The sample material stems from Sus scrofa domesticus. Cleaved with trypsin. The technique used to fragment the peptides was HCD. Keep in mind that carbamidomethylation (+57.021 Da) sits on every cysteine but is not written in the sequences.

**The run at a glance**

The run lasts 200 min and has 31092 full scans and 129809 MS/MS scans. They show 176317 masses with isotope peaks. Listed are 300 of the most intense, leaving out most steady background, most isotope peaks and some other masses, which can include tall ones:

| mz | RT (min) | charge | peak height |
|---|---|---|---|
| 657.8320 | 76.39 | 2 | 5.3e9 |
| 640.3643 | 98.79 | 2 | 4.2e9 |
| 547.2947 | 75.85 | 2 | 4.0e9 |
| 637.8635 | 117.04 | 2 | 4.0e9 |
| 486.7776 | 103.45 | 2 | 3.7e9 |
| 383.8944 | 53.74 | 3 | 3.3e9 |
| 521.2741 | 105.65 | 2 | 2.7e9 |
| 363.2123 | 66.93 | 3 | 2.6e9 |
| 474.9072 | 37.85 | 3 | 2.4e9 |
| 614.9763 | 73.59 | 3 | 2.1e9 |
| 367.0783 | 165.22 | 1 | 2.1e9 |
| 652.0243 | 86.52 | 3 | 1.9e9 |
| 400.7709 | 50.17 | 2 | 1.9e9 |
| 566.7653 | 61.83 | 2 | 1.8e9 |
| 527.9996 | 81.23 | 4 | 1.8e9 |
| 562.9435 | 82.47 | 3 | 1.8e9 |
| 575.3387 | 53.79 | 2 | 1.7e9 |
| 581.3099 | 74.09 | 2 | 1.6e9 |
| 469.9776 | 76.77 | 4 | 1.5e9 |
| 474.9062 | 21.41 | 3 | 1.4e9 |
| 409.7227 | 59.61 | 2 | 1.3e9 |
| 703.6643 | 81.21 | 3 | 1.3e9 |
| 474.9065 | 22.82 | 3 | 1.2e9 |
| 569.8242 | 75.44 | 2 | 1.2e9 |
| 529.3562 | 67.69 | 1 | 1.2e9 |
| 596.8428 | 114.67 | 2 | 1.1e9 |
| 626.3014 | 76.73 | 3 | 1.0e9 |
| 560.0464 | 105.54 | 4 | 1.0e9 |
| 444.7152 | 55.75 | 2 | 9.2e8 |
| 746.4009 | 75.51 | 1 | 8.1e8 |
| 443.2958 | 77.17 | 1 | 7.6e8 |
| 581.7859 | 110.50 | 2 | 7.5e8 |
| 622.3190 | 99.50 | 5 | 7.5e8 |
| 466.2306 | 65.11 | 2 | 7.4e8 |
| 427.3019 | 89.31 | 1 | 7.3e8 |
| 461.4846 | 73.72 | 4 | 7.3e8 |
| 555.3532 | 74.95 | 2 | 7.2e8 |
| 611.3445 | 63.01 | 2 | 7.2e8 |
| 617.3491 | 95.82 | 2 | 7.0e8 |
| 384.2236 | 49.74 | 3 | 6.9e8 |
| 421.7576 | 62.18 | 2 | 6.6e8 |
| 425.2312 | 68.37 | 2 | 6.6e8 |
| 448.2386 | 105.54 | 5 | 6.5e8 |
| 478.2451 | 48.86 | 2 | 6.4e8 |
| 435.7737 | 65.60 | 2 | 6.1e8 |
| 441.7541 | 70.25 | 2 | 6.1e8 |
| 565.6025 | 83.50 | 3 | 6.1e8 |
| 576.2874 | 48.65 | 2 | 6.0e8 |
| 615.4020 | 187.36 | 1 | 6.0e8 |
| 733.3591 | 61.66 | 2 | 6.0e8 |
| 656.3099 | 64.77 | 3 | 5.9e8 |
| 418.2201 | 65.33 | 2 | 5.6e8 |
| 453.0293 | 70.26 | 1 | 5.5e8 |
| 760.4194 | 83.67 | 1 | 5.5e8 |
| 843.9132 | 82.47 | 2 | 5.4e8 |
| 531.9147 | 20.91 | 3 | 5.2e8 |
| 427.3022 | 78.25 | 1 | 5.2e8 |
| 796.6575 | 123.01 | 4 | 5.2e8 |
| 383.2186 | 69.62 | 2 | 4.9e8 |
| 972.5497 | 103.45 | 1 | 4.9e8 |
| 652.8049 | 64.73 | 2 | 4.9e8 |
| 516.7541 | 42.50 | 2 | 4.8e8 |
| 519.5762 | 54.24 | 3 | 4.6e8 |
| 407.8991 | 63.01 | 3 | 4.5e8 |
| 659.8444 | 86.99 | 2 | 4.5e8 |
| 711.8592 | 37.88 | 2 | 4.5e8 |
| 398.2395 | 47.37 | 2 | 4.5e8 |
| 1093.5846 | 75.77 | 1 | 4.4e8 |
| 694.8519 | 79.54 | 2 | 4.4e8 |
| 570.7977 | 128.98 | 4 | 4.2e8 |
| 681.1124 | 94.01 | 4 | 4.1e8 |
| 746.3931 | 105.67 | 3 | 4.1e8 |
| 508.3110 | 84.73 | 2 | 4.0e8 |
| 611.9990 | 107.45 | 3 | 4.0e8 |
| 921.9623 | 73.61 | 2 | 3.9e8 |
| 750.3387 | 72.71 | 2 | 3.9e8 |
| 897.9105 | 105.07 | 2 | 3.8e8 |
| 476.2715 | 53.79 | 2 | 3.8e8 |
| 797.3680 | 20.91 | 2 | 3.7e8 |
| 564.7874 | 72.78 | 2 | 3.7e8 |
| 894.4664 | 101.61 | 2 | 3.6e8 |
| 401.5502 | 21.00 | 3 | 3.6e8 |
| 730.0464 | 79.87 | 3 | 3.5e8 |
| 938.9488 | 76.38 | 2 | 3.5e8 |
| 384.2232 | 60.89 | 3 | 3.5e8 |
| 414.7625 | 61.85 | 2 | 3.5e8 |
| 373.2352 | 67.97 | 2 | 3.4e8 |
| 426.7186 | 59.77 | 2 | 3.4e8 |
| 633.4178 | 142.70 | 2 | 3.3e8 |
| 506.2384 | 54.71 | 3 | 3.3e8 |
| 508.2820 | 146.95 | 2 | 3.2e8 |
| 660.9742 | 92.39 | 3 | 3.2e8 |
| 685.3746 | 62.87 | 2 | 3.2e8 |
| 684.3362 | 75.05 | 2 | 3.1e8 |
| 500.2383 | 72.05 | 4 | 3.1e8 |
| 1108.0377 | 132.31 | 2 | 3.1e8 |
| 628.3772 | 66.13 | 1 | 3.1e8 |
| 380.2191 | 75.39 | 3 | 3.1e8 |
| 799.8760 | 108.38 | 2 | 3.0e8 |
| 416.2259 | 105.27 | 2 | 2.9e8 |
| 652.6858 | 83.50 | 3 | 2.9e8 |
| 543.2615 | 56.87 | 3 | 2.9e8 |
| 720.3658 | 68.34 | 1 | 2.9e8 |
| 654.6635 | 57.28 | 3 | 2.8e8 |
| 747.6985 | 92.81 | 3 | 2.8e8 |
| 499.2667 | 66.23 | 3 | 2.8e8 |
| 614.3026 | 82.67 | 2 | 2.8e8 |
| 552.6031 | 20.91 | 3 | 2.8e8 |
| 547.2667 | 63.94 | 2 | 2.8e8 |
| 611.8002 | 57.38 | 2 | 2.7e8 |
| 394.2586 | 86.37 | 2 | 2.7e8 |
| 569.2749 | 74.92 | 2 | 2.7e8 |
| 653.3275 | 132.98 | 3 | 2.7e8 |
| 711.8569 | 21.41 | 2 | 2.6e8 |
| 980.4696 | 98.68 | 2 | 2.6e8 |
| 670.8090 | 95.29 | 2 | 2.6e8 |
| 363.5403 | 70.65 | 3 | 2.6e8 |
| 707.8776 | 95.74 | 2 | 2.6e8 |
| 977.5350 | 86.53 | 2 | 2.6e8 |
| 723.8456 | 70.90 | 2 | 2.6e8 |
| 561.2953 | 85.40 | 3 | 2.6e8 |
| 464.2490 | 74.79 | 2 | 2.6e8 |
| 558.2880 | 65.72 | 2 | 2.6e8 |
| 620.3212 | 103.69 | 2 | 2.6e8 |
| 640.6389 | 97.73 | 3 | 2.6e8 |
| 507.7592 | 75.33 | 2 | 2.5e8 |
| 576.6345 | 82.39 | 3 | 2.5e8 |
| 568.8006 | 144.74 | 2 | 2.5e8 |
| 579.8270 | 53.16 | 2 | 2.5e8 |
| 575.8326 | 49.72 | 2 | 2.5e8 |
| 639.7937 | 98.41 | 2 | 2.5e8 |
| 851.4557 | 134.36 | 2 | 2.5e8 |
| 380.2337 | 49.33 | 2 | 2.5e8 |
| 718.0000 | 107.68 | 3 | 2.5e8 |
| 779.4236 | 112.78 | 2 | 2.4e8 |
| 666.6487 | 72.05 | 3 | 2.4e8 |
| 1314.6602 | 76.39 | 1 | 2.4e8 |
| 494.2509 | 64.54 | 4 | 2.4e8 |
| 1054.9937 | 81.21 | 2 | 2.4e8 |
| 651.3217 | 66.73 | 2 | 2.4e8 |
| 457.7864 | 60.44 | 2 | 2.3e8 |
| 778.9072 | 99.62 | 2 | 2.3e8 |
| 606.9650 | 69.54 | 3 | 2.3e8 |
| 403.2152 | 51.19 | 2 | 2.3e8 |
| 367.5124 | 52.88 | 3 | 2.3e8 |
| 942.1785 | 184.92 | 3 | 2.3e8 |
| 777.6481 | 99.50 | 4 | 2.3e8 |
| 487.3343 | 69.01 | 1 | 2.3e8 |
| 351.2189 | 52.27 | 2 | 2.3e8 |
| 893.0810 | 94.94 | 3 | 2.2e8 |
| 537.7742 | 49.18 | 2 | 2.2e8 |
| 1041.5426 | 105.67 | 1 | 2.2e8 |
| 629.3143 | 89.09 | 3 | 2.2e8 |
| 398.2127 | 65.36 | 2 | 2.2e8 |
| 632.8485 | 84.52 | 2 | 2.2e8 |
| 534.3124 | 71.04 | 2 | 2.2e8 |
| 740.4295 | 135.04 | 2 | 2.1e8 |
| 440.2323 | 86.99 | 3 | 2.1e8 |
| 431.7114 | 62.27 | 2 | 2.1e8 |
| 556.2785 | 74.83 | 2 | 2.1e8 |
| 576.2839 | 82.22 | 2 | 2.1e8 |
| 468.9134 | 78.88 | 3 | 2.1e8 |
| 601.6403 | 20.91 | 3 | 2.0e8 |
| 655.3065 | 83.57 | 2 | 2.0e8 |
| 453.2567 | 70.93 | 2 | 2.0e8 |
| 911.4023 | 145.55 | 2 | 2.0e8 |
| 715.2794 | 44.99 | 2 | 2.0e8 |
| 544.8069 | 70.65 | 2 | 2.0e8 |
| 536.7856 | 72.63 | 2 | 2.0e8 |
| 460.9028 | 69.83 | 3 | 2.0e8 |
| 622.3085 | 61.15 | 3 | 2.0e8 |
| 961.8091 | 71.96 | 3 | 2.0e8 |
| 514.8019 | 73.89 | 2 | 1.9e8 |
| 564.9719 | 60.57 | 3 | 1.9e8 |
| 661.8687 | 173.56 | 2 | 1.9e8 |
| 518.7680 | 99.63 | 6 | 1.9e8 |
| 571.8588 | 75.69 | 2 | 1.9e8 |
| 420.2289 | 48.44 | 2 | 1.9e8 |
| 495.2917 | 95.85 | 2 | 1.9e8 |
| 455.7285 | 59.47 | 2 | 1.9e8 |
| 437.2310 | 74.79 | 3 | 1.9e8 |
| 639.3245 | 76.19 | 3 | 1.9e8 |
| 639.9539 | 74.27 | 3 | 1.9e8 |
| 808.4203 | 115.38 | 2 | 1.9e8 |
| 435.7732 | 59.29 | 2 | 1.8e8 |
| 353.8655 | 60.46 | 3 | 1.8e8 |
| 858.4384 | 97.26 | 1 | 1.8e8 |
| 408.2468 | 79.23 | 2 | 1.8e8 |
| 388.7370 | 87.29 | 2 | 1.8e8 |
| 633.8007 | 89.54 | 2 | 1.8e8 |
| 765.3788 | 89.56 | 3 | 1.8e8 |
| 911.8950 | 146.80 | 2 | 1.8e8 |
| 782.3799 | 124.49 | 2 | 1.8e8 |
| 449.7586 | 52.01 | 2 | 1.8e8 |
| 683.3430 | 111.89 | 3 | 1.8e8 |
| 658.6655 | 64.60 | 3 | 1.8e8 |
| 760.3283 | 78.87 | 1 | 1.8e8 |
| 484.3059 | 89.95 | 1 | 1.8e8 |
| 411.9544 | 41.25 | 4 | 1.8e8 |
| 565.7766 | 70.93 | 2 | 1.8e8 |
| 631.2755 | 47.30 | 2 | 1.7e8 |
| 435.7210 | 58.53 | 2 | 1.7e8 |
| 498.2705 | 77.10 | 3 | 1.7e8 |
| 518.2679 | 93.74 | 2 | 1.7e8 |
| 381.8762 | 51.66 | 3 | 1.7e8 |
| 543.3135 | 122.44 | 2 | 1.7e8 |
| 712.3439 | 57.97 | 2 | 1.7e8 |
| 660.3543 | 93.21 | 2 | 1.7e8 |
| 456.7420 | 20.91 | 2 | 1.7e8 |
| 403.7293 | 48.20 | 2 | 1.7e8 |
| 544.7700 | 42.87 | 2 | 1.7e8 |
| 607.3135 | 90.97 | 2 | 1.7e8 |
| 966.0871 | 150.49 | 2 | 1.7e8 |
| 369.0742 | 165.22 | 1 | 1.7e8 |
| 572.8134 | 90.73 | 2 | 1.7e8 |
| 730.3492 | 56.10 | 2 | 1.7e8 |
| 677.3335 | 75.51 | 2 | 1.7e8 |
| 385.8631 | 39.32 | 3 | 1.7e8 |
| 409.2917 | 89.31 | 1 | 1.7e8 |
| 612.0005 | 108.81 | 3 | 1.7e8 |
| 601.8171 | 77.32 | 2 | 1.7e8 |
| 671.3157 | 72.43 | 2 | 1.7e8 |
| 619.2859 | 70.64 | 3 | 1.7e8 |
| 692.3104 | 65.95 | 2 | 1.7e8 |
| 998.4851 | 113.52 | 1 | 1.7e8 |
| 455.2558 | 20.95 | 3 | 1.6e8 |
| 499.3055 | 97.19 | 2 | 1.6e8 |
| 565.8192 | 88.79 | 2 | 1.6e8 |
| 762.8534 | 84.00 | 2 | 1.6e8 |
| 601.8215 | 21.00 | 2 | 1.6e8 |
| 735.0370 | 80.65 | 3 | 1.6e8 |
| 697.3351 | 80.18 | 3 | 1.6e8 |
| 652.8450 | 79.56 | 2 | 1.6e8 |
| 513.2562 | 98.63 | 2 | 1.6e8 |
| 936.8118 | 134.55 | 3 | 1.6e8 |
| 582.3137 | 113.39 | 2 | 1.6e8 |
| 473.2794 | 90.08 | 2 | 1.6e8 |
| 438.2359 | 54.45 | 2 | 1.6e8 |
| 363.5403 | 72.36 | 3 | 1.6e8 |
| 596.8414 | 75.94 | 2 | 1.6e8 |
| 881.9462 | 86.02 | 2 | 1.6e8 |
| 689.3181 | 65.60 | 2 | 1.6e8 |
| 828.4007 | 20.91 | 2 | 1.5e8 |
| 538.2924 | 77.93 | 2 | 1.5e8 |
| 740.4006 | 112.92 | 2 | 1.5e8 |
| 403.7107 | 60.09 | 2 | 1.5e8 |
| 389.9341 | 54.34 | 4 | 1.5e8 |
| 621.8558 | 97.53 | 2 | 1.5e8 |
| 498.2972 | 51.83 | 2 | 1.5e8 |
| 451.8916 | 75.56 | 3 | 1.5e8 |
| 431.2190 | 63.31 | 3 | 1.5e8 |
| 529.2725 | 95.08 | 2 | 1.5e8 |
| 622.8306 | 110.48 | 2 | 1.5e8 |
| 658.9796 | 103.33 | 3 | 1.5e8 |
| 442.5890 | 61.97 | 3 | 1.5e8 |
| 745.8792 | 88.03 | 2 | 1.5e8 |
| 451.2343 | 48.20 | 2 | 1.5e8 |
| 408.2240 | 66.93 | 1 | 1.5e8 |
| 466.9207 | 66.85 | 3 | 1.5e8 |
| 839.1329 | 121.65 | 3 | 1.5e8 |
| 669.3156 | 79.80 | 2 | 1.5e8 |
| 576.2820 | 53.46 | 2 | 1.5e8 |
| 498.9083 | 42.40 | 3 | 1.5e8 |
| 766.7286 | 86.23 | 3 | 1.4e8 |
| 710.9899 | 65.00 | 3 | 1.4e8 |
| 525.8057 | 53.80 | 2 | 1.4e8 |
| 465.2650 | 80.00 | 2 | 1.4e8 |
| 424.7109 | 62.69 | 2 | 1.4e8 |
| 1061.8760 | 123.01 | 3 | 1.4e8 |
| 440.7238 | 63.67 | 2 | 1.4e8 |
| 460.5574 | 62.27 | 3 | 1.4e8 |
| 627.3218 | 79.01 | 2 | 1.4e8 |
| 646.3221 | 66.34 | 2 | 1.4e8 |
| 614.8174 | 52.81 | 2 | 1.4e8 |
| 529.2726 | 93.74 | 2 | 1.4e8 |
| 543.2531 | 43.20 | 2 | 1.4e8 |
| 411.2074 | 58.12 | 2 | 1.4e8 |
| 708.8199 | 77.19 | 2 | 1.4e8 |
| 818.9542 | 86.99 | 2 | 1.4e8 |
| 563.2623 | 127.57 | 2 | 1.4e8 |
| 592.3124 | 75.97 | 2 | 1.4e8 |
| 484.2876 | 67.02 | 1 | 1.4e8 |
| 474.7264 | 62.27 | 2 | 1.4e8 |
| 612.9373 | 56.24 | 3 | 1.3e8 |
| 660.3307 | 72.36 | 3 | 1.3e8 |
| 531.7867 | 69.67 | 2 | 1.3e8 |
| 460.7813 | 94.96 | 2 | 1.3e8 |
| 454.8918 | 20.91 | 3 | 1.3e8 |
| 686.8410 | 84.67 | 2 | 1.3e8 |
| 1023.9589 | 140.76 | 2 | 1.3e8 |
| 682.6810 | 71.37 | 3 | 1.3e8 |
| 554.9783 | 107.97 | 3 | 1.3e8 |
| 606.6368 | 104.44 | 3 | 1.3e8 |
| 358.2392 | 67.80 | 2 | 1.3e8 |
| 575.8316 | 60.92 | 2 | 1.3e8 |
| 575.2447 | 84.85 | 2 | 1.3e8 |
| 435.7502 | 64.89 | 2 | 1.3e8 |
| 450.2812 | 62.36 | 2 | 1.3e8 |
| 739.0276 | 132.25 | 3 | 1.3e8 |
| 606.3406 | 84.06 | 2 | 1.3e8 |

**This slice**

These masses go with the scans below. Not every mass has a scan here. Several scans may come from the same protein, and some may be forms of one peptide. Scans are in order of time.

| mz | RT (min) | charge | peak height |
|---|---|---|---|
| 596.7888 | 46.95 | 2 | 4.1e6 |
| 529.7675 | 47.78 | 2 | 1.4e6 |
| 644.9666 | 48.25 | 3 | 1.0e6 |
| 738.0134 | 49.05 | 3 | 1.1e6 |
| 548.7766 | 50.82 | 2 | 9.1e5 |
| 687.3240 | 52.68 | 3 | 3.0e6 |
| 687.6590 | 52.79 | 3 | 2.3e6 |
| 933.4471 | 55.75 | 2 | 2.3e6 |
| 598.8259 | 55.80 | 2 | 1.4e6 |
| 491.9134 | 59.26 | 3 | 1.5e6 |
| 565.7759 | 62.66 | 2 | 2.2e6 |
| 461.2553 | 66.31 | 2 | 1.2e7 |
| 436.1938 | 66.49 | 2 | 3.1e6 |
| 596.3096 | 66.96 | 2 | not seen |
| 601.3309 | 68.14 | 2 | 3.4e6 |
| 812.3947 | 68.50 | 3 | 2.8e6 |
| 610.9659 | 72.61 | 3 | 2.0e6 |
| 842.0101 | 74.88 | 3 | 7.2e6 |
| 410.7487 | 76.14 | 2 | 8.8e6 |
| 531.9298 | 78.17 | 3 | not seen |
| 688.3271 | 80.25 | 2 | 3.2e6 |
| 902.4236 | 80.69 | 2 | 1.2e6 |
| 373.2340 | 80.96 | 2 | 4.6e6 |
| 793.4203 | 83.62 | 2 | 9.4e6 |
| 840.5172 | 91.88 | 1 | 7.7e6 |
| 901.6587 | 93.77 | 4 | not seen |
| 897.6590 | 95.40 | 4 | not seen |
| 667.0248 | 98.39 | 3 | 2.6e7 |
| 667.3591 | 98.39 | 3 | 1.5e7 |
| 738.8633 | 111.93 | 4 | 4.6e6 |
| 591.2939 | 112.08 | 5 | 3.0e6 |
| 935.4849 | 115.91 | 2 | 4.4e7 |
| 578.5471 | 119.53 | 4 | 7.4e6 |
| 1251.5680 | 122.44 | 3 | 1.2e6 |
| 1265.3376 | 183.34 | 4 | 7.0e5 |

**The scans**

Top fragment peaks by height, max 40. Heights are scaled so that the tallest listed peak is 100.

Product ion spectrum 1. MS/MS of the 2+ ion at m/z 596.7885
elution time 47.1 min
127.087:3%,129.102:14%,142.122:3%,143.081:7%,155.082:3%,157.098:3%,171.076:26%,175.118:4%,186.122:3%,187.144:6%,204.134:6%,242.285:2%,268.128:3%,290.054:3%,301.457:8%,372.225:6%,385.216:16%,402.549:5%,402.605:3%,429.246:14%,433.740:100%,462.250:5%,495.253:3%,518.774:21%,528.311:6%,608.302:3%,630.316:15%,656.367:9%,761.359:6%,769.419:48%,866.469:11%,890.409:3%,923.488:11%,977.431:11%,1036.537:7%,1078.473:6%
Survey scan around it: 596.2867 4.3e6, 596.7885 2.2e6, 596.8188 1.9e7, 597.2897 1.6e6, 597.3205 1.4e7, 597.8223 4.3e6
Labelled peaks:
- 175.118: y1
- 187.144: a2
- 630.316: y5
- 761.359: y6
- 890.409: y7
- 977.431: y8
- 1078.473: y9
Potential peptides: {"ITSEMPQTER selected as M+1": "strong"}

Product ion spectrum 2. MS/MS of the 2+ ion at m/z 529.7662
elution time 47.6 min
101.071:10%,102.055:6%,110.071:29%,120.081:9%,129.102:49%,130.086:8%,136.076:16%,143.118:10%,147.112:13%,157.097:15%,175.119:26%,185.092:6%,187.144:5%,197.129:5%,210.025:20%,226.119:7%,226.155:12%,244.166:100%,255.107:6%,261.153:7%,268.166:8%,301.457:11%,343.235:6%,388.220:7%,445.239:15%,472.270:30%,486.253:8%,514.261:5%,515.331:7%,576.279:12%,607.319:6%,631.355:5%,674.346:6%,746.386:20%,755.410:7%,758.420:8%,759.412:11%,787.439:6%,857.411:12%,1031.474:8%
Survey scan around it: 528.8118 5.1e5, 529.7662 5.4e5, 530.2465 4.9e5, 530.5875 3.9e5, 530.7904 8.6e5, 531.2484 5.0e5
Labelled peaks:
- 101.071: imm. Q
- 129.102: y1-H2O
- 130.086: y1-NH3
- 147.112: y1
- 157.097: a2
- 185.092: b2
- 388.220: y4
- 445.239: y5
- 486.253: y10^2+
- 576.279: y6
- 746.386: y8
- 857.411: y9-NH3
Potential peptides: {"SPQGLMGPSGK": "very strong"}

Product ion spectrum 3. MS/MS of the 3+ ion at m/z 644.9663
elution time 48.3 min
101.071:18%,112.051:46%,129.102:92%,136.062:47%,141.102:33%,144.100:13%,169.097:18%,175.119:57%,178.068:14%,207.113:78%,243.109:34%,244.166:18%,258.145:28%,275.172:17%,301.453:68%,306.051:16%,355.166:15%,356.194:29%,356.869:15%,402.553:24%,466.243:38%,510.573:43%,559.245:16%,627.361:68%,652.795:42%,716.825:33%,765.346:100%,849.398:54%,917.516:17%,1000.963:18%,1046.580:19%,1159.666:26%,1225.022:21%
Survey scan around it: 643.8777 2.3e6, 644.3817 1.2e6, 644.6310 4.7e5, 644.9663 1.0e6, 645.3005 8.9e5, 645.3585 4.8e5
Labelled peaks:
- 101.071: imm. Q
- 175.119: y1
- 207.113: a2
- 466.243: y8^2+
- 652.795: y11^2+
- 716.825: y12^2+
- 765.346: y13^2+
- 849.398: y15^2+
Potential peptides: {"SFPAPQEEDGEGRQQTR selected as M+1": "strong"}

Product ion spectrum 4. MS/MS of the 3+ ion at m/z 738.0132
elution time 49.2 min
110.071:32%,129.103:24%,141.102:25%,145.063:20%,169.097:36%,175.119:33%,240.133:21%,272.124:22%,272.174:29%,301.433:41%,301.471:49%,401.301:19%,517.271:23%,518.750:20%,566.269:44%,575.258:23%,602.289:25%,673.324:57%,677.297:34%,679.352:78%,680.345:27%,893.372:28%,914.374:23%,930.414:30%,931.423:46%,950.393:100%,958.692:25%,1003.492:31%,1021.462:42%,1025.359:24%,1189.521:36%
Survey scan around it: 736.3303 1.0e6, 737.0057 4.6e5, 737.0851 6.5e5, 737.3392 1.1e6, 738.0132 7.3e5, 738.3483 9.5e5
Labelled peaks:
- 110.071: imm. H
- 141.102: int(PA-CO)
- 169.097: int(PA)
- 175.119: y1
- 240.133: int(PAA)
- 272.174: y2
- 517.271: y5
- 566.269: b6
- 677.297: y6
- 679.352: b7
- 893.372: y8
- 950.393: y9
- 1003.492: b11-H2O
- 1189.521: y12
Potential peptides: {"AAASHQLPTGSPAAGSECSASPR selected as M+2": "strong"}

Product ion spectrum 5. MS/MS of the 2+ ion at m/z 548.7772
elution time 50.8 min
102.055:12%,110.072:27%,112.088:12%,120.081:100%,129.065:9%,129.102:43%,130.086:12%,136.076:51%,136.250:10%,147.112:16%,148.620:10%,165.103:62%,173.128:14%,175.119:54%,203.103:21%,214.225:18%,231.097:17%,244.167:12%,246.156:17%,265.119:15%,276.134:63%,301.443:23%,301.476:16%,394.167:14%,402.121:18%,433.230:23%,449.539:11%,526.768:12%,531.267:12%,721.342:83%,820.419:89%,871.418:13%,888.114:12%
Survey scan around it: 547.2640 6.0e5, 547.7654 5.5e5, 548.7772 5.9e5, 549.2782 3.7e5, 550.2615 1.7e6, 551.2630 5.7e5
Labelled peaks:
- 102.055: imm. E
- 112.088: imm. R-NH3
- 120.081: imm. F
- 175.119: y1
- 203.103: int(TE-CO)
- 231.097: int(TE)
- 246.156: y2
- 276.134: b2
- 820.419: y8
Potential peptides: {"FQVSSATEAR selected as M+1": "moderate"}

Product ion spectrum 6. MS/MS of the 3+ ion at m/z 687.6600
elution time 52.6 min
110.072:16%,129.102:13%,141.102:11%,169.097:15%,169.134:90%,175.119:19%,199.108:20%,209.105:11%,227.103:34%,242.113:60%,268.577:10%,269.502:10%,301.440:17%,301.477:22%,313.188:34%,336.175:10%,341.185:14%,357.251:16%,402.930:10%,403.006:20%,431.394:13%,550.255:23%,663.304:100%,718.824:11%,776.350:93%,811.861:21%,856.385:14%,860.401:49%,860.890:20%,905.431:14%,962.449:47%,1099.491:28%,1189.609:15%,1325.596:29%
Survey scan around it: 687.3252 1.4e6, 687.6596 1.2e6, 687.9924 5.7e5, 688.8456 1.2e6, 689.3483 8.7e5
Labelled peaks:
- 110.072: imm. H
- 141.102: int(PA-CO)
- 169.097: int(PA)
- 175.119: y1
- 199.108: int(PE-CO)
- 227.103: int(PE)
- 242.113: b3
- 313.188: a4
- 341.185: b4
- 550.255: y11^2+
- 663.304: y13^2+
- 718.824: y14-H2O^2+
- 776.350: y15^2+
- 811.861: y16^2+
- 860.401: y17^2+
- 905.431: y9
- 962.449: y10
- 1099.491: y11
- 1325.596: y13
Potential peptides: {"SGPVPAPEPEHGSGQCGGAIR selected as M+1": "strong"}

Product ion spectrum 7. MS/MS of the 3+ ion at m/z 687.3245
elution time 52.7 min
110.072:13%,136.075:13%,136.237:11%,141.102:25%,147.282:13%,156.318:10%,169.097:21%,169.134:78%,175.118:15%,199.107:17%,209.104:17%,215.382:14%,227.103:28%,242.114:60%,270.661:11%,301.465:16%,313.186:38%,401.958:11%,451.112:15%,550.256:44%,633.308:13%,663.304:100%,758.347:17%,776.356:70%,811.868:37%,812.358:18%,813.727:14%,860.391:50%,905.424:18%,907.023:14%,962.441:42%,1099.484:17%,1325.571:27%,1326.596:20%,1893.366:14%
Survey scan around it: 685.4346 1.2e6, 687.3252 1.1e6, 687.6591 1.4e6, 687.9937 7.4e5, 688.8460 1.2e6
Labelled peaks:
- 110.072: imm. H
- 141.102: int(PA-CO)
- 169.097: int(PA)
- 175.118: y1
- 199.107: int(PE-CO)
- 227.103: int(PE)
- 242.114: b3
- 550.256: y11^2+
- 633.308: y6
- 663.304: y13^2+
- 776.356: y15^2+
- 811.868: y16^2+
- 860.391: y17^2+
- 905.424: y9
- 962.441: y10
- 1099.484: y11
Potential peptides: {"SGPVPAPEPEHGSGQCGGAIR": "very strong"}

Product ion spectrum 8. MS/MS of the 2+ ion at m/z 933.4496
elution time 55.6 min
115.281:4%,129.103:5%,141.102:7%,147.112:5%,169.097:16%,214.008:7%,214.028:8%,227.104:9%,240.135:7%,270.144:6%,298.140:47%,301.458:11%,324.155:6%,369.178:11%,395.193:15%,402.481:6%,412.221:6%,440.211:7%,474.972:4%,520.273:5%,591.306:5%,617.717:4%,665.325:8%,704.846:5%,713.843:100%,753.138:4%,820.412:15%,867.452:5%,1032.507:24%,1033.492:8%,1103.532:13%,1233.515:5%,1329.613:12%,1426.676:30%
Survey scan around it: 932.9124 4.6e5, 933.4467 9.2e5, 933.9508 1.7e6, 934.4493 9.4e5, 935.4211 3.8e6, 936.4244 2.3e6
Labelled peaks:
- 129.103: y1-H2O
- 141.102: int(AP-CO)
- 147.112: y1
- 169.097: int(AP)
- 227.104: int(EP)
- 240.135: b3
- 298.140: int(PAE)
- 324.155: int(EPP)
- 369.178: int(APAE)
- 395.193: int(PAEP)
- 412.221: a5
- 440.211: b5
- 520.273: y6
- 591.306: y7
- 665.325: y15^2+
- 704.846: y16-H2O^2+
- 713.843: y16^2+
- 820.412: y10
- 1032.507: y12
- 1103.532: y13
- 1329.613: y15
- 1426.676: y16
Potential peptides: {"AAPAEPPEAPDGTAAGGATSK": "strong"}

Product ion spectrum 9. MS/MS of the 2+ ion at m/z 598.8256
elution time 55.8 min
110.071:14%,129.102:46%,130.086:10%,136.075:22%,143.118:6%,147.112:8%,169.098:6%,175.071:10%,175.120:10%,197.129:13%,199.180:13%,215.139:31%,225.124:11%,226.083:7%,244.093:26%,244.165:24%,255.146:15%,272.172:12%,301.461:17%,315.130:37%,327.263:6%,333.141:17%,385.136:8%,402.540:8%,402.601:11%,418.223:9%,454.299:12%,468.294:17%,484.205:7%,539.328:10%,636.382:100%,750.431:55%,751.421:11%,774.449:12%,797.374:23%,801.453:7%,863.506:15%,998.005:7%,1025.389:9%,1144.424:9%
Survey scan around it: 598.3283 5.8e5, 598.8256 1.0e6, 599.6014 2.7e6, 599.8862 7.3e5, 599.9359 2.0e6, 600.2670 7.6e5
Labelled peaks:
- 169.098: int(PA)
- 175.071: b2
- 175.120: y1
- 197.129: int(PV)
- 244.093: b3-H2O
- 255.146: y2-NH3
- 272.172: y2
- 315.130: b4-H2O
- 333.141: b4
- 468.294: y4
- 539.328: y5
- 636.382: y6
- 750.431: y7
- 863.506: y8
Potential peptides: {"SSSAINPAPVPR selected as M+1": "very strong"}

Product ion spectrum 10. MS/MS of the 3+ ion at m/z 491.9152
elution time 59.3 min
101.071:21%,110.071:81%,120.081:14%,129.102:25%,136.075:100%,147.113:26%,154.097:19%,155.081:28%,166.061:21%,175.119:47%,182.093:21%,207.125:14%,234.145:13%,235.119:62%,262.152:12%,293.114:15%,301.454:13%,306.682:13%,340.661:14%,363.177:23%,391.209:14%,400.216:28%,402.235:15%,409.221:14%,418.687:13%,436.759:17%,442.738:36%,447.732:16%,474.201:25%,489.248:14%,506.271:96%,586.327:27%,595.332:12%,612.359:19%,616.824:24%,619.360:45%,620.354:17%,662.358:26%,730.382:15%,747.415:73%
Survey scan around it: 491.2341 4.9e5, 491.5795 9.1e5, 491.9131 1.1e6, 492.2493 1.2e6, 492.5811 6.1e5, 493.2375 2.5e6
Labelled peaks:
- 101.071: a1
- 110.071: imm. H
- 136.075: imm. Y
- 175.119: y1
- 182.093: b2-H2O
- 207.125: int(PH-CO)
- 235.119: int(PH)
- 293.114: int(YE)
- 363.177: int(PHQ)
- 391.209: y3-H2O
- 409.221: y3
- 418.687: b7-H2O^2+
- 442.738: y7^2+
- 474.201: b4-H2O
- 489.248: y4-NH3
- 506.271: y4
- 619.360: y5
- 730.382: y6-NH3
- 747.415: y6
Potential peptides: {"QAYEPHQLPAYR selected as M+1": "very strong"}

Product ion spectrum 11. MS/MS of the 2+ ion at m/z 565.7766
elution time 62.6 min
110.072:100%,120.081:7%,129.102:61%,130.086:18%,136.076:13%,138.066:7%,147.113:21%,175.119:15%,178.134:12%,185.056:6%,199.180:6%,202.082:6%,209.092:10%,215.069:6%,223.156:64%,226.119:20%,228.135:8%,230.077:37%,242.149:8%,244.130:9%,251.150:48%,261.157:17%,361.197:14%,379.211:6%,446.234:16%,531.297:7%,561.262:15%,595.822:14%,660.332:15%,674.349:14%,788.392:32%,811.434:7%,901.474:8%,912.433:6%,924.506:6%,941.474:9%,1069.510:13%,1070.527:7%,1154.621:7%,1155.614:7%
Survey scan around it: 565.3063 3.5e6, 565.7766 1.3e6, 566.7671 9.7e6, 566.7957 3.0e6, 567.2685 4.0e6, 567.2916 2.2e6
Labelled peaks:
- 175.119: y1
- 202.082: a2
- 230.077: b2
- 446.234: y4
- 561.262: y5
- 674.349: y6
- 788.392: y7
- 901.474: y8
Potential peptides: {"DNINIDEAAR": "very strong"}

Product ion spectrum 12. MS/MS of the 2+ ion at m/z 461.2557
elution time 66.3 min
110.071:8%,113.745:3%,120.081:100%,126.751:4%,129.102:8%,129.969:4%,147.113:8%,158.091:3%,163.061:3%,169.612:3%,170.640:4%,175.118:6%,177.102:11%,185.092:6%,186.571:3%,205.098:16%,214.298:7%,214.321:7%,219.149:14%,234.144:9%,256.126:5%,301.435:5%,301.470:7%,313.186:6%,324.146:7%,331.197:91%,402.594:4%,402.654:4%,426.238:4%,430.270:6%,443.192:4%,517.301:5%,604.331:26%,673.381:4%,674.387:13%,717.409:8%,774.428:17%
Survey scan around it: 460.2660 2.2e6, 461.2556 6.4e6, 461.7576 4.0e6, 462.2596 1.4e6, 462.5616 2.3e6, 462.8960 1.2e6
Labelled peaks:
- 120.081: imm. F
- 129.102: y1-H2O
- 147.113: y1
- 177.102: a2
- 185.092: int(PS)
- 205.098: b2
- 234.144: y2
- 313.186: y3-H2O
- 331.197: y3
- 430.270: y4
- 517.301: y5
- 604.331: y6
- 717.409: y7
- 774.428: y8
Potential peptides: {"FGISSVPSK": "very strong"}

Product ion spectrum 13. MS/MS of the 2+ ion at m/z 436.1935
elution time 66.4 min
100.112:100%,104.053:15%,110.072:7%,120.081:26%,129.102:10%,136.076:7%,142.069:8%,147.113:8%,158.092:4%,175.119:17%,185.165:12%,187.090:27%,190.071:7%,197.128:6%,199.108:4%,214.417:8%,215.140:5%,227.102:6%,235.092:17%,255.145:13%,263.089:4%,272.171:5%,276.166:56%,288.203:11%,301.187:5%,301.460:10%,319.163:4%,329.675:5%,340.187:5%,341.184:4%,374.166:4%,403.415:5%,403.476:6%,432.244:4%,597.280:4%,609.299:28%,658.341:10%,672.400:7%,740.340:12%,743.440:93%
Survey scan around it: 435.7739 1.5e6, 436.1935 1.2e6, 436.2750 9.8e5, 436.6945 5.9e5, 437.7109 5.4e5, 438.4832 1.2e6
Labelled peaks:
- 104.053: imm. M
- 120.081: imm. F
- 158.092: y1-NH3
- 175.119: y1
- 235.092: a2
- 263.089: b2
- 276.166: y2
- 374.166: y3-NH3
- 609.299: y5
- 740.340: y6
Potential peptides: {"MMAFDTR": "strong"}

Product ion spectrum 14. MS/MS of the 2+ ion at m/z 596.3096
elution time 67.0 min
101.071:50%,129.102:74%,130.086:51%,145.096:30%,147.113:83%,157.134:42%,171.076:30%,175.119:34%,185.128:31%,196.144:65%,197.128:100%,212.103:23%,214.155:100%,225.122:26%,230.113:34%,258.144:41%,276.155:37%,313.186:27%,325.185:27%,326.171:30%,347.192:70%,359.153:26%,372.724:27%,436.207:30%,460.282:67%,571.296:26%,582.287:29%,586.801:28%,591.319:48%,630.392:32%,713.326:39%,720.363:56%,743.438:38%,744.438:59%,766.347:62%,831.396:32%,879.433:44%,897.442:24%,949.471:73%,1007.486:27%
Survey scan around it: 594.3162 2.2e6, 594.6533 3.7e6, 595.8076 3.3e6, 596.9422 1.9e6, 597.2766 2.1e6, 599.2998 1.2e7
Labelled peaks:
- 101.071: a1
- 129.102: y1-H2O
- 130.086: y1-NH3
- 147.113: y1
- 157.134: int(LA-CO)
- 185.128: int(LA)
- 212.103: int(TQ-H2O)
- 214.155: a2
- 225.122: b2-NH3
- 230.113: int(TQ)
- 258.144: y2-H2O
- 276.155: y2
- 325.185: b3-H2O
- 326.171: b3-NH3
- 347.192: y3
- 460.282: y4
- 582.287: b5-H2O
- 586.801: p-H2O^2+
- 591.319: y5
- 713.326: b6-H2O
- 720.363: y6
- 831.396: y7-NH3
- 897.442: b8-H2O
- 949.471: y8
Potential peptides: {"QLTQEMLAEK selected as M+1": "strong"}

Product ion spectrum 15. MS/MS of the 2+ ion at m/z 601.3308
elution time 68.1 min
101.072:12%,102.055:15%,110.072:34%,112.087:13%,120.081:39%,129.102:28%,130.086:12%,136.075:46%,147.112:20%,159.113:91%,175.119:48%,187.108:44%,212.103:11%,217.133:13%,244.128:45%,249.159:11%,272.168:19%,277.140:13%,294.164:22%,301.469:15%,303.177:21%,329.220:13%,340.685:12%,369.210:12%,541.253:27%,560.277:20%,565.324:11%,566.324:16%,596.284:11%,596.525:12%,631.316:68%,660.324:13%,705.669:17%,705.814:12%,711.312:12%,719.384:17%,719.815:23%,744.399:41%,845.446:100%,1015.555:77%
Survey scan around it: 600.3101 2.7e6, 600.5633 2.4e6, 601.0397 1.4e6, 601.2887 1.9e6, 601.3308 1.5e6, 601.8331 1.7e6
Labelled peaks:
- 101.072: imm. Q
- 102.055: imm. E
- 112.087: imm. R-NH3
- 159.113: a2
- 175.119: y1
- 187.108: b2
- 244.128: b3
- 303.177: y2
- 560.277: y4
- 631.316: y5
- 744.399: y6
- 845.446: y7
- 1015.555: y9
Potential peptides: {"SVGLTLAQEQR": "very strong"}

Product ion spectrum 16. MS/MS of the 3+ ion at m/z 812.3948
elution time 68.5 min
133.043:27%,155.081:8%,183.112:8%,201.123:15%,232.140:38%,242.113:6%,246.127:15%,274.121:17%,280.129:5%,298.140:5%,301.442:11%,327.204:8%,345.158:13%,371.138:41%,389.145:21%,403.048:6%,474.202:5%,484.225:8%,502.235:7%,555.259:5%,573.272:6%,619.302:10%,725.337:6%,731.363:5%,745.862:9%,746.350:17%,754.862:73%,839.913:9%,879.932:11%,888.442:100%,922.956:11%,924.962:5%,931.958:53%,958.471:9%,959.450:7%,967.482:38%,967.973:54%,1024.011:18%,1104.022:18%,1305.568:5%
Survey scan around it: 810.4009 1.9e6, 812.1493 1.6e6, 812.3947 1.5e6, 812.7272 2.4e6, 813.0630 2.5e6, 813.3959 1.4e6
Labelled peaks:
- 133.043: imm. C(cam)
- 155.081: int(PG)
- 201.123: a2
- 232.140: y2
- 242.113: int(SPG)
- 246.127: int(CL-CO)
- 274.121: int(CL)
- 345.158: int(CLA)
- 371.138: b3-H2O
- 389.145: b3
- 484.225: b4-H2O
- 502.235: b4
- 555.259: b5-H2O
- 573.272: b5
- 619.302: y12^2+
- 745.862: y15-H2O^2+
- 746.350: y15-NH3^2+
- 754.862: y15^2+
- 839.913: y17^2+
- 879.932: y18-NH3^2+
- 888.442: y18^2+
- 922.956: y19-H2O^2+
- 931.958: y19^2+
- 958.471: y20-H2O^2+
- 967.482: y20^2+
- 1024.011: y21^2+
- 1104.022: y22^2+
Potential peptides: {"EVCLASPGIP[+15.9949]GTP[+15.9949]GSHGLP[+15.9949]GRDGR": "very weak"}

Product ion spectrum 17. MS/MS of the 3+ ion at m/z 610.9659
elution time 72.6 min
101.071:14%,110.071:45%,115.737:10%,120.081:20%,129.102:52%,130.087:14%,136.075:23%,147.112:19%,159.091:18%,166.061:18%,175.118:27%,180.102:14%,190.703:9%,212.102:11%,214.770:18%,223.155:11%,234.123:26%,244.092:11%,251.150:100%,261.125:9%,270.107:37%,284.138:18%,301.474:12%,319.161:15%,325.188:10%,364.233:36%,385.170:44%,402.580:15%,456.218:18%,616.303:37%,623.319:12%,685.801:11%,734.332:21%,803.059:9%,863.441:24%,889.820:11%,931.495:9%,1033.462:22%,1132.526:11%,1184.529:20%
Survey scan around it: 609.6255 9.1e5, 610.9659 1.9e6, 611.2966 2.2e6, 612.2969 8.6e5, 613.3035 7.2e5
Labelled peaks:
- 101.071: imm. Q
- 110.071: imm. H
- 129.102: y1-H2O
- 130.087: y1-NH3
- 147.112: y1
- 159.091: imm. W
- 223.155: a2
- 251.150: b2
- 319.161: y3
- 364.233: b3
- 456.218: y4
- 685.801: y12^2+
- 734.332: y13^2+
- 1184.529: y11
Potential peptides: {"LHIPWGDNSNQLHGDK": "strong"}

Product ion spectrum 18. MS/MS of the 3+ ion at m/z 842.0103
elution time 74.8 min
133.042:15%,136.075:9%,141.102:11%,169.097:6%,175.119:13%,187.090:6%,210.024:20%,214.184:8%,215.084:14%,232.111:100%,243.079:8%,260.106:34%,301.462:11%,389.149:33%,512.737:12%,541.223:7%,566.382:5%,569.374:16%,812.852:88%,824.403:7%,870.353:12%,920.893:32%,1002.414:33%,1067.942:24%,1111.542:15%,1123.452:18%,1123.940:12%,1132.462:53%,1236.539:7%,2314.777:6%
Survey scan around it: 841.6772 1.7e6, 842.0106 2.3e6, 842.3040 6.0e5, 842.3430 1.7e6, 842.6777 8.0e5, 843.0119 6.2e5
Labelled peaks:
- 133.042: a1
- 136.075: imm. Y
- 175.119: y1
- 232.111: a2
- 260.106: b2
- 389.149: b3
- 512.737: y7^2+
- 812.852: y12^2+
- 920.893: y14^2+
- 1002.414: y15^2+
- 1067.942: y16^2+
- 1123.452: y17-H2O^2+
- 1123.940: y17-NH3^2+
- 1132.462: y17^2+
Potential peptides: {"CVEMYTDGQWNDRNCQQYR selected as M+1": "strong"}

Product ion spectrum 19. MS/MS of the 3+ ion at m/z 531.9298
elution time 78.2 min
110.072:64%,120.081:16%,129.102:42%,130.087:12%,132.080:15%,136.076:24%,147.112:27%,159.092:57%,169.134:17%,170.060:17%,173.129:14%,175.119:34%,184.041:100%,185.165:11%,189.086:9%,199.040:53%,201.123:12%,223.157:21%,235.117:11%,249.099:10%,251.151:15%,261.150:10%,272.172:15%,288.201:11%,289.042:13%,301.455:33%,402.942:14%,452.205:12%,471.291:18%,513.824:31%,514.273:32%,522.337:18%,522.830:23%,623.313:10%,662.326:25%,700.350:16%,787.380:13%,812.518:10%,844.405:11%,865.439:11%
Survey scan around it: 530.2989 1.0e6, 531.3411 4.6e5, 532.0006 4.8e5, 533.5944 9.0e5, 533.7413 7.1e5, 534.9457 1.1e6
Labelled peaks:
- 110.072: imm. H
- 159.092: imm. W
- 175.119: y1
- 272.172: y2
- 452.205: b3
- 514.273: y4
- 700.350: y5
- 787.380: y6
- 844.405: y7
Potential peptides: {"WQHPSLGSWNQPR selected as M+1": "very strong"}

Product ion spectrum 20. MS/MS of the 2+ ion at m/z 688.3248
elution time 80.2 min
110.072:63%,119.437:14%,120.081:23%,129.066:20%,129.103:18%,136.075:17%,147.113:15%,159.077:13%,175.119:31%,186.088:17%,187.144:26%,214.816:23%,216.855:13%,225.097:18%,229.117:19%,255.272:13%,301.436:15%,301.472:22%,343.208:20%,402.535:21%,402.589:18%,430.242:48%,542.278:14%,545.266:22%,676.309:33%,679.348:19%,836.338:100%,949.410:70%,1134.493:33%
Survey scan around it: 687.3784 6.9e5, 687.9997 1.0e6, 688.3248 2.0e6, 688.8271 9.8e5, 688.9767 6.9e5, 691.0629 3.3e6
Labelled peaks:
- 129.066: b2
- 175.119: y1
- 186.088: int(GQ)
- 343.208: y3
- 430.242: y4
- 545.266: y5
- 676.309: y6
- 836.338: y7
- 949.410: y8
- 1134.493: y10
Potential peptides: {"AGLGQLCMDSPAR": "very strong"}

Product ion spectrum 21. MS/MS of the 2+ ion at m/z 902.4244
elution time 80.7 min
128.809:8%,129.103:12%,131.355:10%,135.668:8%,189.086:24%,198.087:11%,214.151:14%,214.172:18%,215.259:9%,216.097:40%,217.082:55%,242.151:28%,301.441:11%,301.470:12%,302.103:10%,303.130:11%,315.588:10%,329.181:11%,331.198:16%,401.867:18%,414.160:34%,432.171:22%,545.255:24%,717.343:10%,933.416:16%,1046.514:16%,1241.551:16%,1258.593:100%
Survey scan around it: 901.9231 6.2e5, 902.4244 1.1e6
Labelled peaks:
- 129.103: y1-H2O
- 189.086: a2
- 198.087: int(SQ-H2O)
- 216.097: int(SQ)
- 217.082: b2
- 242.151: int(QL)
- 329.181: int(SQL)
- 414.160: b4-H2O
- 432.171: b4
- 545.255: b5
- 717.343: y6
- 933.416: y8
- 1046.514: y9
- 1241.551: y11-NH3
- 1258.593: y11
Potential peptides: {"SESQLPDIDTNNNDLK selected as M+1": "strong"}

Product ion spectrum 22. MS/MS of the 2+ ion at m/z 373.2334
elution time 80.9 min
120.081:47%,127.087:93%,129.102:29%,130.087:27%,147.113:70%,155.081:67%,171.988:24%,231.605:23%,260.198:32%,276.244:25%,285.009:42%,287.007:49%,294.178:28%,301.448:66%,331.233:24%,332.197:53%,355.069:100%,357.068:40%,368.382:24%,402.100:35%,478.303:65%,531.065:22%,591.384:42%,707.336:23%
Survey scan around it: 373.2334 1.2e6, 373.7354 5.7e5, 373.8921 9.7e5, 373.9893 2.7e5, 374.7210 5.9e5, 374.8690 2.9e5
Labelled peaks:
- 120.081: imm. F
- 127.087: a2
- 129.102: y1-H2O
- 130.087: y1-NH3
- 147.113: y1
- 155.081: b2
- 260.198: y2
- 331.233: y3
- 332.197: int(IFA)
- 478.303: y4
- 591.384: y5
Potential peptides: {"GPIFALK": "very strong"}

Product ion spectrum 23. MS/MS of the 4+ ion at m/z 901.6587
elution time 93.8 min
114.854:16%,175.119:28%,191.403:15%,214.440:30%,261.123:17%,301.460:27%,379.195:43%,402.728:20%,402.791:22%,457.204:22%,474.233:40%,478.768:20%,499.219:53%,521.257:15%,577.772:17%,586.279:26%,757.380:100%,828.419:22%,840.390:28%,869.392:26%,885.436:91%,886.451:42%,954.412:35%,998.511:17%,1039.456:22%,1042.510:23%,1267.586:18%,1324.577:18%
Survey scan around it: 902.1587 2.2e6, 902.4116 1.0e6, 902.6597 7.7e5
Labelled peaks:
- 175.119: y1
- 379.195: y7^2+
- 457.204: y4-NH3
- 474.233: y4
- 586.279: b6
- 757.380: y7
- 828.419: y8
- 840.390: y17-NH3^2+
- 869.392: b9
- 885.436: y9
- 954.412: b21^2+
- 998.511: y10
- 1039.456: b11
- 1324.577: b14
Potential peptides: {"DGIKGDP[+15.9949]GP[+15.9949]P[+15.9949]GPMGPPGGM[+15.9949]AGPP[+15.9949]GQDGMIGAP[+15.9949]GLP[+15.9949]GER": "very weak", "DGIKGDP[+15.9949]GP[+15.9949]P[+15.9949]GPMGPP[+15.9949]GGMAGP[+15.9949]PGQDGMIGAP[+15.9949]GLP[+15.9949]GER": "very weak"}
Too few site-determining ions to place the modification firmly.

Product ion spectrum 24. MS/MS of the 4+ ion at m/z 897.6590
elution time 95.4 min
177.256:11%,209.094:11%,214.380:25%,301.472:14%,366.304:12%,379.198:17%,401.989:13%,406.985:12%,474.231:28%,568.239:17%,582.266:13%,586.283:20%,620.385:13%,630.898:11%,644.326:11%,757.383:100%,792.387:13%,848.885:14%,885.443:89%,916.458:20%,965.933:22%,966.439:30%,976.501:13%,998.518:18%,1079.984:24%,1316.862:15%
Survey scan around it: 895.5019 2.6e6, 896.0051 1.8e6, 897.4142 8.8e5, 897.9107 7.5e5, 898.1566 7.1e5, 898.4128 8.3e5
Labelled peaks: nothing assigned
Potential peptides: no reliable match

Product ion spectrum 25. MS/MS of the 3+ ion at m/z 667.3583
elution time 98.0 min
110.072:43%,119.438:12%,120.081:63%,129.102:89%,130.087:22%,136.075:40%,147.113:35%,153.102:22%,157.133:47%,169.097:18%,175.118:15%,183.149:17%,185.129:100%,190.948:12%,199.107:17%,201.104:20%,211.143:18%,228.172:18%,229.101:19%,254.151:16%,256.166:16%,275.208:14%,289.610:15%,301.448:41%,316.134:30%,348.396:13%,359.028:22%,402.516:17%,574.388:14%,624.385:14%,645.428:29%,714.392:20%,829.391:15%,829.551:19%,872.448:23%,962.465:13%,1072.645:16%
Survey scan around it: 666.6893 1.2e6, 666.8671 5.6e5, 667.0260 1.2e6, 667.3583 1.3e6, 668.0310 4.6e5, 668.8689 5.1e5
Labelled peaks:
- 129.102: y1-H2O
- 130.087: y1-NH3
- 147.113: y1
- 157.133: a2
- 185.129: b2
- 228.172: a3
- 256.166: b3
- 275.208: y2
- 316.134: int(PMS)
- 574.388: y5
- 645.428: y6
- 714.392: y13^2+
- 829.551: y8
- 1072.645: y10
Potential peptides: {"IAAPMSPEENEAIASIVKK selected as M+2": "very strong"}

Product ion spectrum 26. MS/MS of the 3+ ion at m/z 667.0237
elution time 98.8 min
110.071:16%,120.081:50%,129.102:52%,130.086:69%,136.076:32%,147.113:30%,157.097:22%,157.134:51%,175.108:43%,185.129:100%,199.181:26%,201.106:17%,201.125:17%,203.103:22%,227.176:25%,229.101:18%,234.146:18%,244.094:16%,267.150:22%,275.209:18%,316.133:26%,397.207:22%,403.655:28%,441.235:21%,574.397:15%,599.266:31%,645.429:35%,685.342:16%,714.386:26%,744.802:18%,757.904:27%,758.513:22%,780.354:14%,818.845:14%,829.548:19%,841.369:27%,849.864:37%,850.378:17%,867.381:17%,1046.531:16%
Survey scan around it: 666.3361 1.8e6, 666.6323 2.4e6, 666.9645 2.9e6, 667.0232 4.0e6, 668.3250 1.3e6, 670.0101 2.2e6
Labelled peaks:
- 129.102: y1-H2O
- 130.086: y1-NH3
- 147.113: y1
- 157.134: a2
- 185.129: b2
- 275.209: y2
- 316.133: int(PMS)
- 574.397: y5
- 645.429: y6
- 714.386: y13^2+
- 757.904: y14^2+
- 758.513: y7
- 829.548: y8
Potential peptides: {"IAAPMSPEENEAIASIVKK selected as M+1": "very strong"}

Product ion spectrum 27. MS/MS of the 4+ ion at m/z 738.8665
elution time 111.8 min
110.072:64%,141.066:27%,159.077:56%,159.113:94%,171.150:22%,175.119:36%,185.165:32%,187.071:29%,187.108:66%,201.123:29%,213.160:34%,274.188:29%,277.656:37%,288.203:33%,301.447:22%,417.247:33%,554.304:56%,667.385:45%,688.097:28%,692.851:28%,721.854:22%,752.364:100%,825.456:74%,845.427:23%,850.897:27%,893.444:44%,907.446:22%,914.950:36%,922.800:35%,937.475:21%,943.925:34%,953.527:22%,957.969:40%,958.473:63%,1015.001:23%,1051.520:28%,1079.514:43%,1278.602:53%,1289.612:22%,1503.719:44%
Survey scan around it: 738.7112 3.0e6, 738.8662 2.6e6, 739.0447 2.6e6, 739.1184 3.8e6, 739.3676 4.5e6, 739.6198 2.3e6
Labelled peaks:
- 110.072: imm. H
- 159.077: a2
- 175.119: y1
- 187.071: b2
- 277.656: y4^2+
- 288.203: y2
- 417.247: y3
- 554.304: y4
- 667.385: y5
- 825.456: y7
- 845.427: y14^2+
- 922.800: y25^3+
- 937.475: y16^2+
- 943.925: b18^2+
- 953.527: y8
- 1051.520: a11
- 1079.514: b11
Potential peptides: {"GEP[+15.9949]GERGPP[+15.9949]GLP[+15.9949]AHLDEELQSALHEIR": "very weak"}

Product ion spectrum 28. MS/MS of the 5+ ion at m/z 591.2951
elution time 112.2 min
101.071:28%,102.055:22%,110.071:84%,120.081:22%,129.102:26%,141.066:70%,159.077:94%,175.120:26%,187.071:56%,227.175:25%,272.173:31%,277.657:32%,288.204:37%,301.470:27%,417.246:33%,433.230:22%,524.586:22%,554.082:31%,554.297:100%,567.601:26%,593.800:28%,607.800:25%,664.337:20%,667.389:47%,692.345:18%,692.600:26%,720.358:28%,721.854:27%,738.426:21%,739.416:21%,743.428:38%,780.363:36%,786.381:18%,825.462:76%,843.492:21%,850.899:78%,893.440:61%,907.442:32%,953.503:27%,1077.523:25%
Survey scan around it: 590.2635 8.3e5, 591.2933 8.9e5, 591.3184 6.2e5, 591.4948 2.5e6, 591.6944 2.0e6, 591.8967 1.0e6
Labelled peaks:
- 101.071: imm. Q
- 102.055: imm. E
- 110.071: imm. H
- 159.077: a2
- 175.120: y1
- 187.071: b2
- 277.657: y4^2+
- 288.204: y2
- 417.246: y3
- 554.082: y25^5+
- 667.389: y5
- 720.358: y12^2+
- 738.426: y6
- 825.462: y7
Potential peptides: {"GEP[+15.9949]GERGP[+15.9949]P[+15.9949]GLPAHLDEELQSALHEIR": "very weak", "GEP[+15.9949]GERGPP[+15.9949]GLP[+15.9949]AHLDEELQSALHEIR": "very weak"}
Too few site-determining ions to place the modification firmly.

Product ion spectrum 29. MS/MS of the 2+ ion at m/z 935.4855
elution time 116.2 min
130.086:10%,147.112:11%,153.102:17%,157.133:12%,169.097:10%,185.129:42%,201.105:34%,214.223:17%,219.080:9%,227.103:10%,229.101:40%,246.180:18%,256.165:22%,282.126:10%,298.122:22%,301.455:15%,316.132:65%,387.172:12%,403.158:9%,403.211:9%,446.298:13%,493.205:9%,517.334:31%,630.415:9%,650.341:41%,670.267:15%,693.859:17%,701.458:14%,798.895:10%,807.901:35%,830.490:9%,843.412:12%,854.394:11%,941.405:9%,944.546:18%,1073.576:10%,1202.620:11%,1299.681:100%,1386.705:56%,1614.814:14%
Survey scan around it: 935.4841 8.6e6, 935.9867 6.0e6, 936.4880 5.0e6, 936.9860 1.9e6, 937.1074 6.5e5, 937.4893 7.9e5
Labelled peaks:
- 130.086: y1-NH3
- 147.112: y1
- 157.133: a2
- 169.097: int(AP)
- 185.129: b2
- 201.105: int(PM-CO)
- 219.080: int(MS)
- 227.103: int(PE)
- 229.101: int(PM)
- 246.180: y2
- 256.165: b3
- 298.122: int(PMS-H2O)
- 316.132: int(PMS)
- 387.172: int(APMS)
- 446.298: y4
- 517.334: y5
- 630.415: y6
- 650.341: y12^2+
- 670.267: int(PEENEA)
- 693.859: y13^2+
- 701.458: y7
- 798.895: y15-H2O^2+
- 807.901: y15^2+
- 830.490: y8
- 843.412: y16^2+
- 944.546: y9
- 1073.576: y10
- 1202.620: y11
- 1299.681: y12
- 1386.705: y13
- 1614.814: y15
Potential peptides: {"IAAPMSPEENEAIASIVK": "very strong"}

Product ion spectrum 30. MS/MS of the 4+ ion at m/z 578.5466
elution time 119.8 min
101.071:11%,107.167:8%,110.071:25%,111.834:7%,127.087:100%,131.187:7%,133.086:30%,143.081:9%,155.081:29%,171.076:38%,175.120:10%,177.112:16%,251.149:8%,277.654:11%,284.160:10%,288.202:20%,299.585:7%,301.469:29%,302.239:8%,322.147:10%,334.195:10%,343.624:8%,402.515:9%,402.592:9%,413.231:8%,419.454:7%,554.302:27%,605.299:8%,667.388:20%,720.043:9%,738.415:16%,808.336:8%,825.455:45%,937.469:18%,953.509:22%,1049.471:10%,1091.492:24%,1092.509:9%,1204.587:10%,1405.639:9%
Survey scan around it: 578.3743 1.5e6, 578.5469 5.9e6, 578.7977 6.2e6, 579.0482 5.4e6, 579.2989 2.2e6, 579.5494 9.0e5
Labelled peaks:
- 101.071: imm. Q
- 110.071: imm. H
- 127.087: a2
- 143.081: int(P[+15.9949]G-CO)
- 155.081: b2
- 171.076: int(P[+15.9949]G)
- 175.120: y1
- 251.149: int(HL)
- 277.654: y4^2+
- 284.160: int(P[+15.9949]GL)
- 288.202: y2
- 322.147: int(P[+15.9949]AH)
- 334.195: y5^2+
- 413.231: y7^2+
- 554.302: y4
- 605.299: int(P[+15.9949]GLP[+15.9949]AH)
- 667.388: y5
- 738.415: y6
- 825.455: y7
- 937.469: y16^2+
- 953.509: y8
Potential peptides: {"GPP[+15.9949]GLP[+15.9949]AHLDEELQSALHEIR": "very weak", "GPP[+15.9949]GLPAH[+15.9949]LDEELQSALHEIR": "very weak"}
Too few site-determining ions to place the modification firmly.

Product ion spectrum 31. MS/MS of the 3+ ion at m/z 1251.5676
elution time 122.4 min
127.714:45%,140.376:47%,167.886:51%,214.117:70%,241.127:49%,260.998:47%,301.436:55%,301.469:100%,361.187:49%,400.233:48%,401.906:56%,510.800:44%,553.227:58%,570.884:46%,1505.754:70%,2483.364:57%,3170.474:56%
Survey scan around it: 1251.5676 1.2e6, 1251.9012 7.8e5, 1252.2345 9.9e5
Labelled peaks:
- 214.117: b2
- 361.187: b3
- 400.233: y3
- 553.227: int(PGGPED)
- 1505.754: y14
Potential peptides: {"VNFCPLPSEQCYQAPGGPEDPGLAWVGCHGAPQR selected as M+1": "weak"}

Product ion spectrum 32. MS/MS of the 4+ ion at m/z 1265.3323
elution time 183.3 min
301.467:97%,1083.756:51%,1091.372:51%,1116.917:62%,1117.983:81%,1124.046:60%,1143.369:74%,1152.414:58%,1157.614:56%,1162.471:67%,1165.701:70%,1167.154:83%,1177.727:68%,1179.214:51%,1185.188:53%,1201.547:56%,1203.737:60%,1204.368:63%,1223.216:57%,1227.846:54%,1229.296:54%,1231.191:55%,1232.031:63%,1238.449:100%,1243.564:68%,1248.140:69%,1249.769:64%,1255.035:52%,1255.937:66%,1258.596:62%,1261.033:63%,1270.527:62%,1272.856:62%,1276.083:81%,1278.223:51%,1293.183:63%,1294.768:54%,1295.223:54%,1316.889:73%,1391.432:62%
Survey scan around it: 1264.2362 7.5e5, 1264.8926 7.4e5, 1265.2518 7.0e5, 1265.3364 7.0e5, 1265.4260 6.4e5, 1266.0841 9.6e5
Labelled peaks: nothing assigned
Potential peptides: unknown

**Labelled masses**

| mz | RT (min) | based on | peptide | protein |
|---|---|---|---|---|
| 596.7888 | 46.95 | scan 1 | ITSEMPQTER selected as M+1 | SARNP |
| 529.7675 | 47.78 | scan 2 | SPQGLMGPSGK | JCAD |
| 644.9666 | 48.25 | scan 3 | SFPAPQEEDGEGRQQTR selected as M+1 | JCAD |
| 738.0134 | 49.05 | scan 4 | AAASHQLPTGSPAAGSECSASPR selected as M+2 | JCAD |
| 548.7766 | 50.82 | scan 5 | FQVSSATEAR selected as M+1 (uncertain) | FRAS1, if the peptide is right |
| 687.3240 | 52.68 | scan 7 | SGPVPAPEPEHGSGQCGGAIR | JCAD |
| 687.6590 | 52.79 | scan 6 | SGPVPAPEPEHGSGQCGGAIR selected as M+1 | JCAD |
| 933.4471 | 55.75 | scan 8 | AAPAEPPEAPDGTAAGGATSK | a variant or close relative of TKFC |
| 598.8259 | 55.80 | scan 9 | SSSAINPAPVPR selected as M+1 | JCAD |
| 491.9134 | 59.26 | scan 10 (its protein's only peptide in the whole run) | QAYEPHQLPAYR selected as M+1 | Thyroid receptor-interacting protein 6 (A0A480P5C6) (rests on one peptide) |
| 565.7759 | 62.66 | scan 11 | DNINIDEAAR | RAB32 |
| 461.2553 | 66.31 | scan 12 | FGISSVPSK | SARNP |
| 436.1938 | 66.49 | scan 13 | MMAFDTR | GNA13 |
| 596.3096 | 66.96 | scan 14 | QLTQEMLAEK selected as M+1 | - |
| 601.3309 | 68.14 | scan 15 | SVGLTLAQEQR | JCAD |
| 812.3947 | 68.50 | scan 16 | EVCLASPGIP[+15.9949]GTP[+15.9949]GSHGLP[+15.9949]GRDGR (only a guess) | SFTPA, if the peptide is right |
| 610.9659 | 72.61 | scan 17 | LHIPWGDNSNQLHGDK | GNA13 |
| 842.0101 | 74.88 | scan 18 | CVEMYTDGQWNDRNCQQYR selected as M+1 | SFTPA |
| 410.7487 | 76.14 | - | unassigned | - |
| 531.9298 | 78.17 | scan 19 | WQHPSLGSWNQPR selected as M+1 | JCAD |
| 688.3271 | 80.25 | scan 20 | AGLGQLCMDSPAR | JCAD |
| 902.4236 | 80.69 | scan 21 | SESQLPDIDTNNNDLK selected as M+1 | JCAD |
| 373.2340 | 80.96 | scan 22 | GPIFALK | F-box-like/WD repeat-containing protein TBL1XR1 (A0A4X1V1Q3) |
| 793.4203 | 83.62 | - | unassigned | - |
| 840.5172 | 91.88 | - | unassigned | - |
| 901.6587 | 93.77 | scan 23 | DGIKGDP[+15.9949]GP[+15.9949]P[+15.9949]GPMGPPGGM[+15.9949]AGPP[+15.9949]GQDGMIGAP[+15.9949]GLP[+15.9949]GER (only a guess) | SFTPA, if the peptide is right |
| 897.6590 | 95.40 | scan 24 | unassigned | - |
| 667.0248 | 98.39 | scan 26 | IAAPMSPEENEAIASIVKK selected as M+1 | SFTPA |
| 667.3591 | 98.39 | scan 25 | IAAPMSPEENEAIASIVKK selected as M+2 | SFTPA |
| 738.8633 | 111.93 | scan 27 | GEP[+15.9949]GERGPP[+15.9949]GLP[+15.9949]AHLDEELQSALHEIR (only a guess) | SFTPA, if the peptide is right |
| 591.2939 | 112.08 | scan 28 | GEP[+15.9949]GERGP[+15.9949]P[+15.9949]GLPAHLDEELQSALHEIR (only a guess) | SFTPA, if the peptide is right |
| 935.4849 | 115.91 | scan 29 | IAAPMSPEENEAIASIVK | SFTPA |
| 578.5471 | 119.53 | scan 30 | GPP[+15.9949]GLP[+15.9949]AHLDEELQSALHEIR (only a guess) | SFTPA, if the peptide is right |
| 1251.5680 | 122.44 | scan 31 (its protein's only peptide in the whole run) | VNFCPLPSEQCYQAPGGPEDPGLAWVGCHGAPQR selected as M+1 (uncertain) | Thyroid receptor-interacting protein 6 (A0A480P5C6), if the peptide is right (rests on one peptide) |
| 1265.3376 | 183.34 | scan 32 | unassigned | - |

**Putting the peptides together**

- Scans 1 and 12: 2 peptides of SAP domain-containing ribonucleoprotein (SARNP, A0A0B8RT89). These scans cover residues 93-102 and 127-135 of its 210 residues.
- Scans 2, 3, 4, 6, 7, 9, 15, 19, 20 and 21: 9 peptides of Junctional cadherin 5 associated (JCAD, A0A8D1RT29). These scans cover residues 74-90, 223-235, 429-451, 504-535, 635-650, 814-838 and 1084-1094 of its 1378 residues.
- Scans 13 and 17: 2 peptides of G protein subunit alpha 13 (GNA13, A0A8D1KZL0). These scans cover residues 106-128 of its 377 residues.
- Scans 18, 25, 26 and 29: 3 peptides of Pulmonary surfactant-associated protein A (SFTPA, B6S2W9). These scans cover residues 162-180 and 224-242 of its 248 residues. Scans 16, 23, 27, 28 and 30 may belong here too.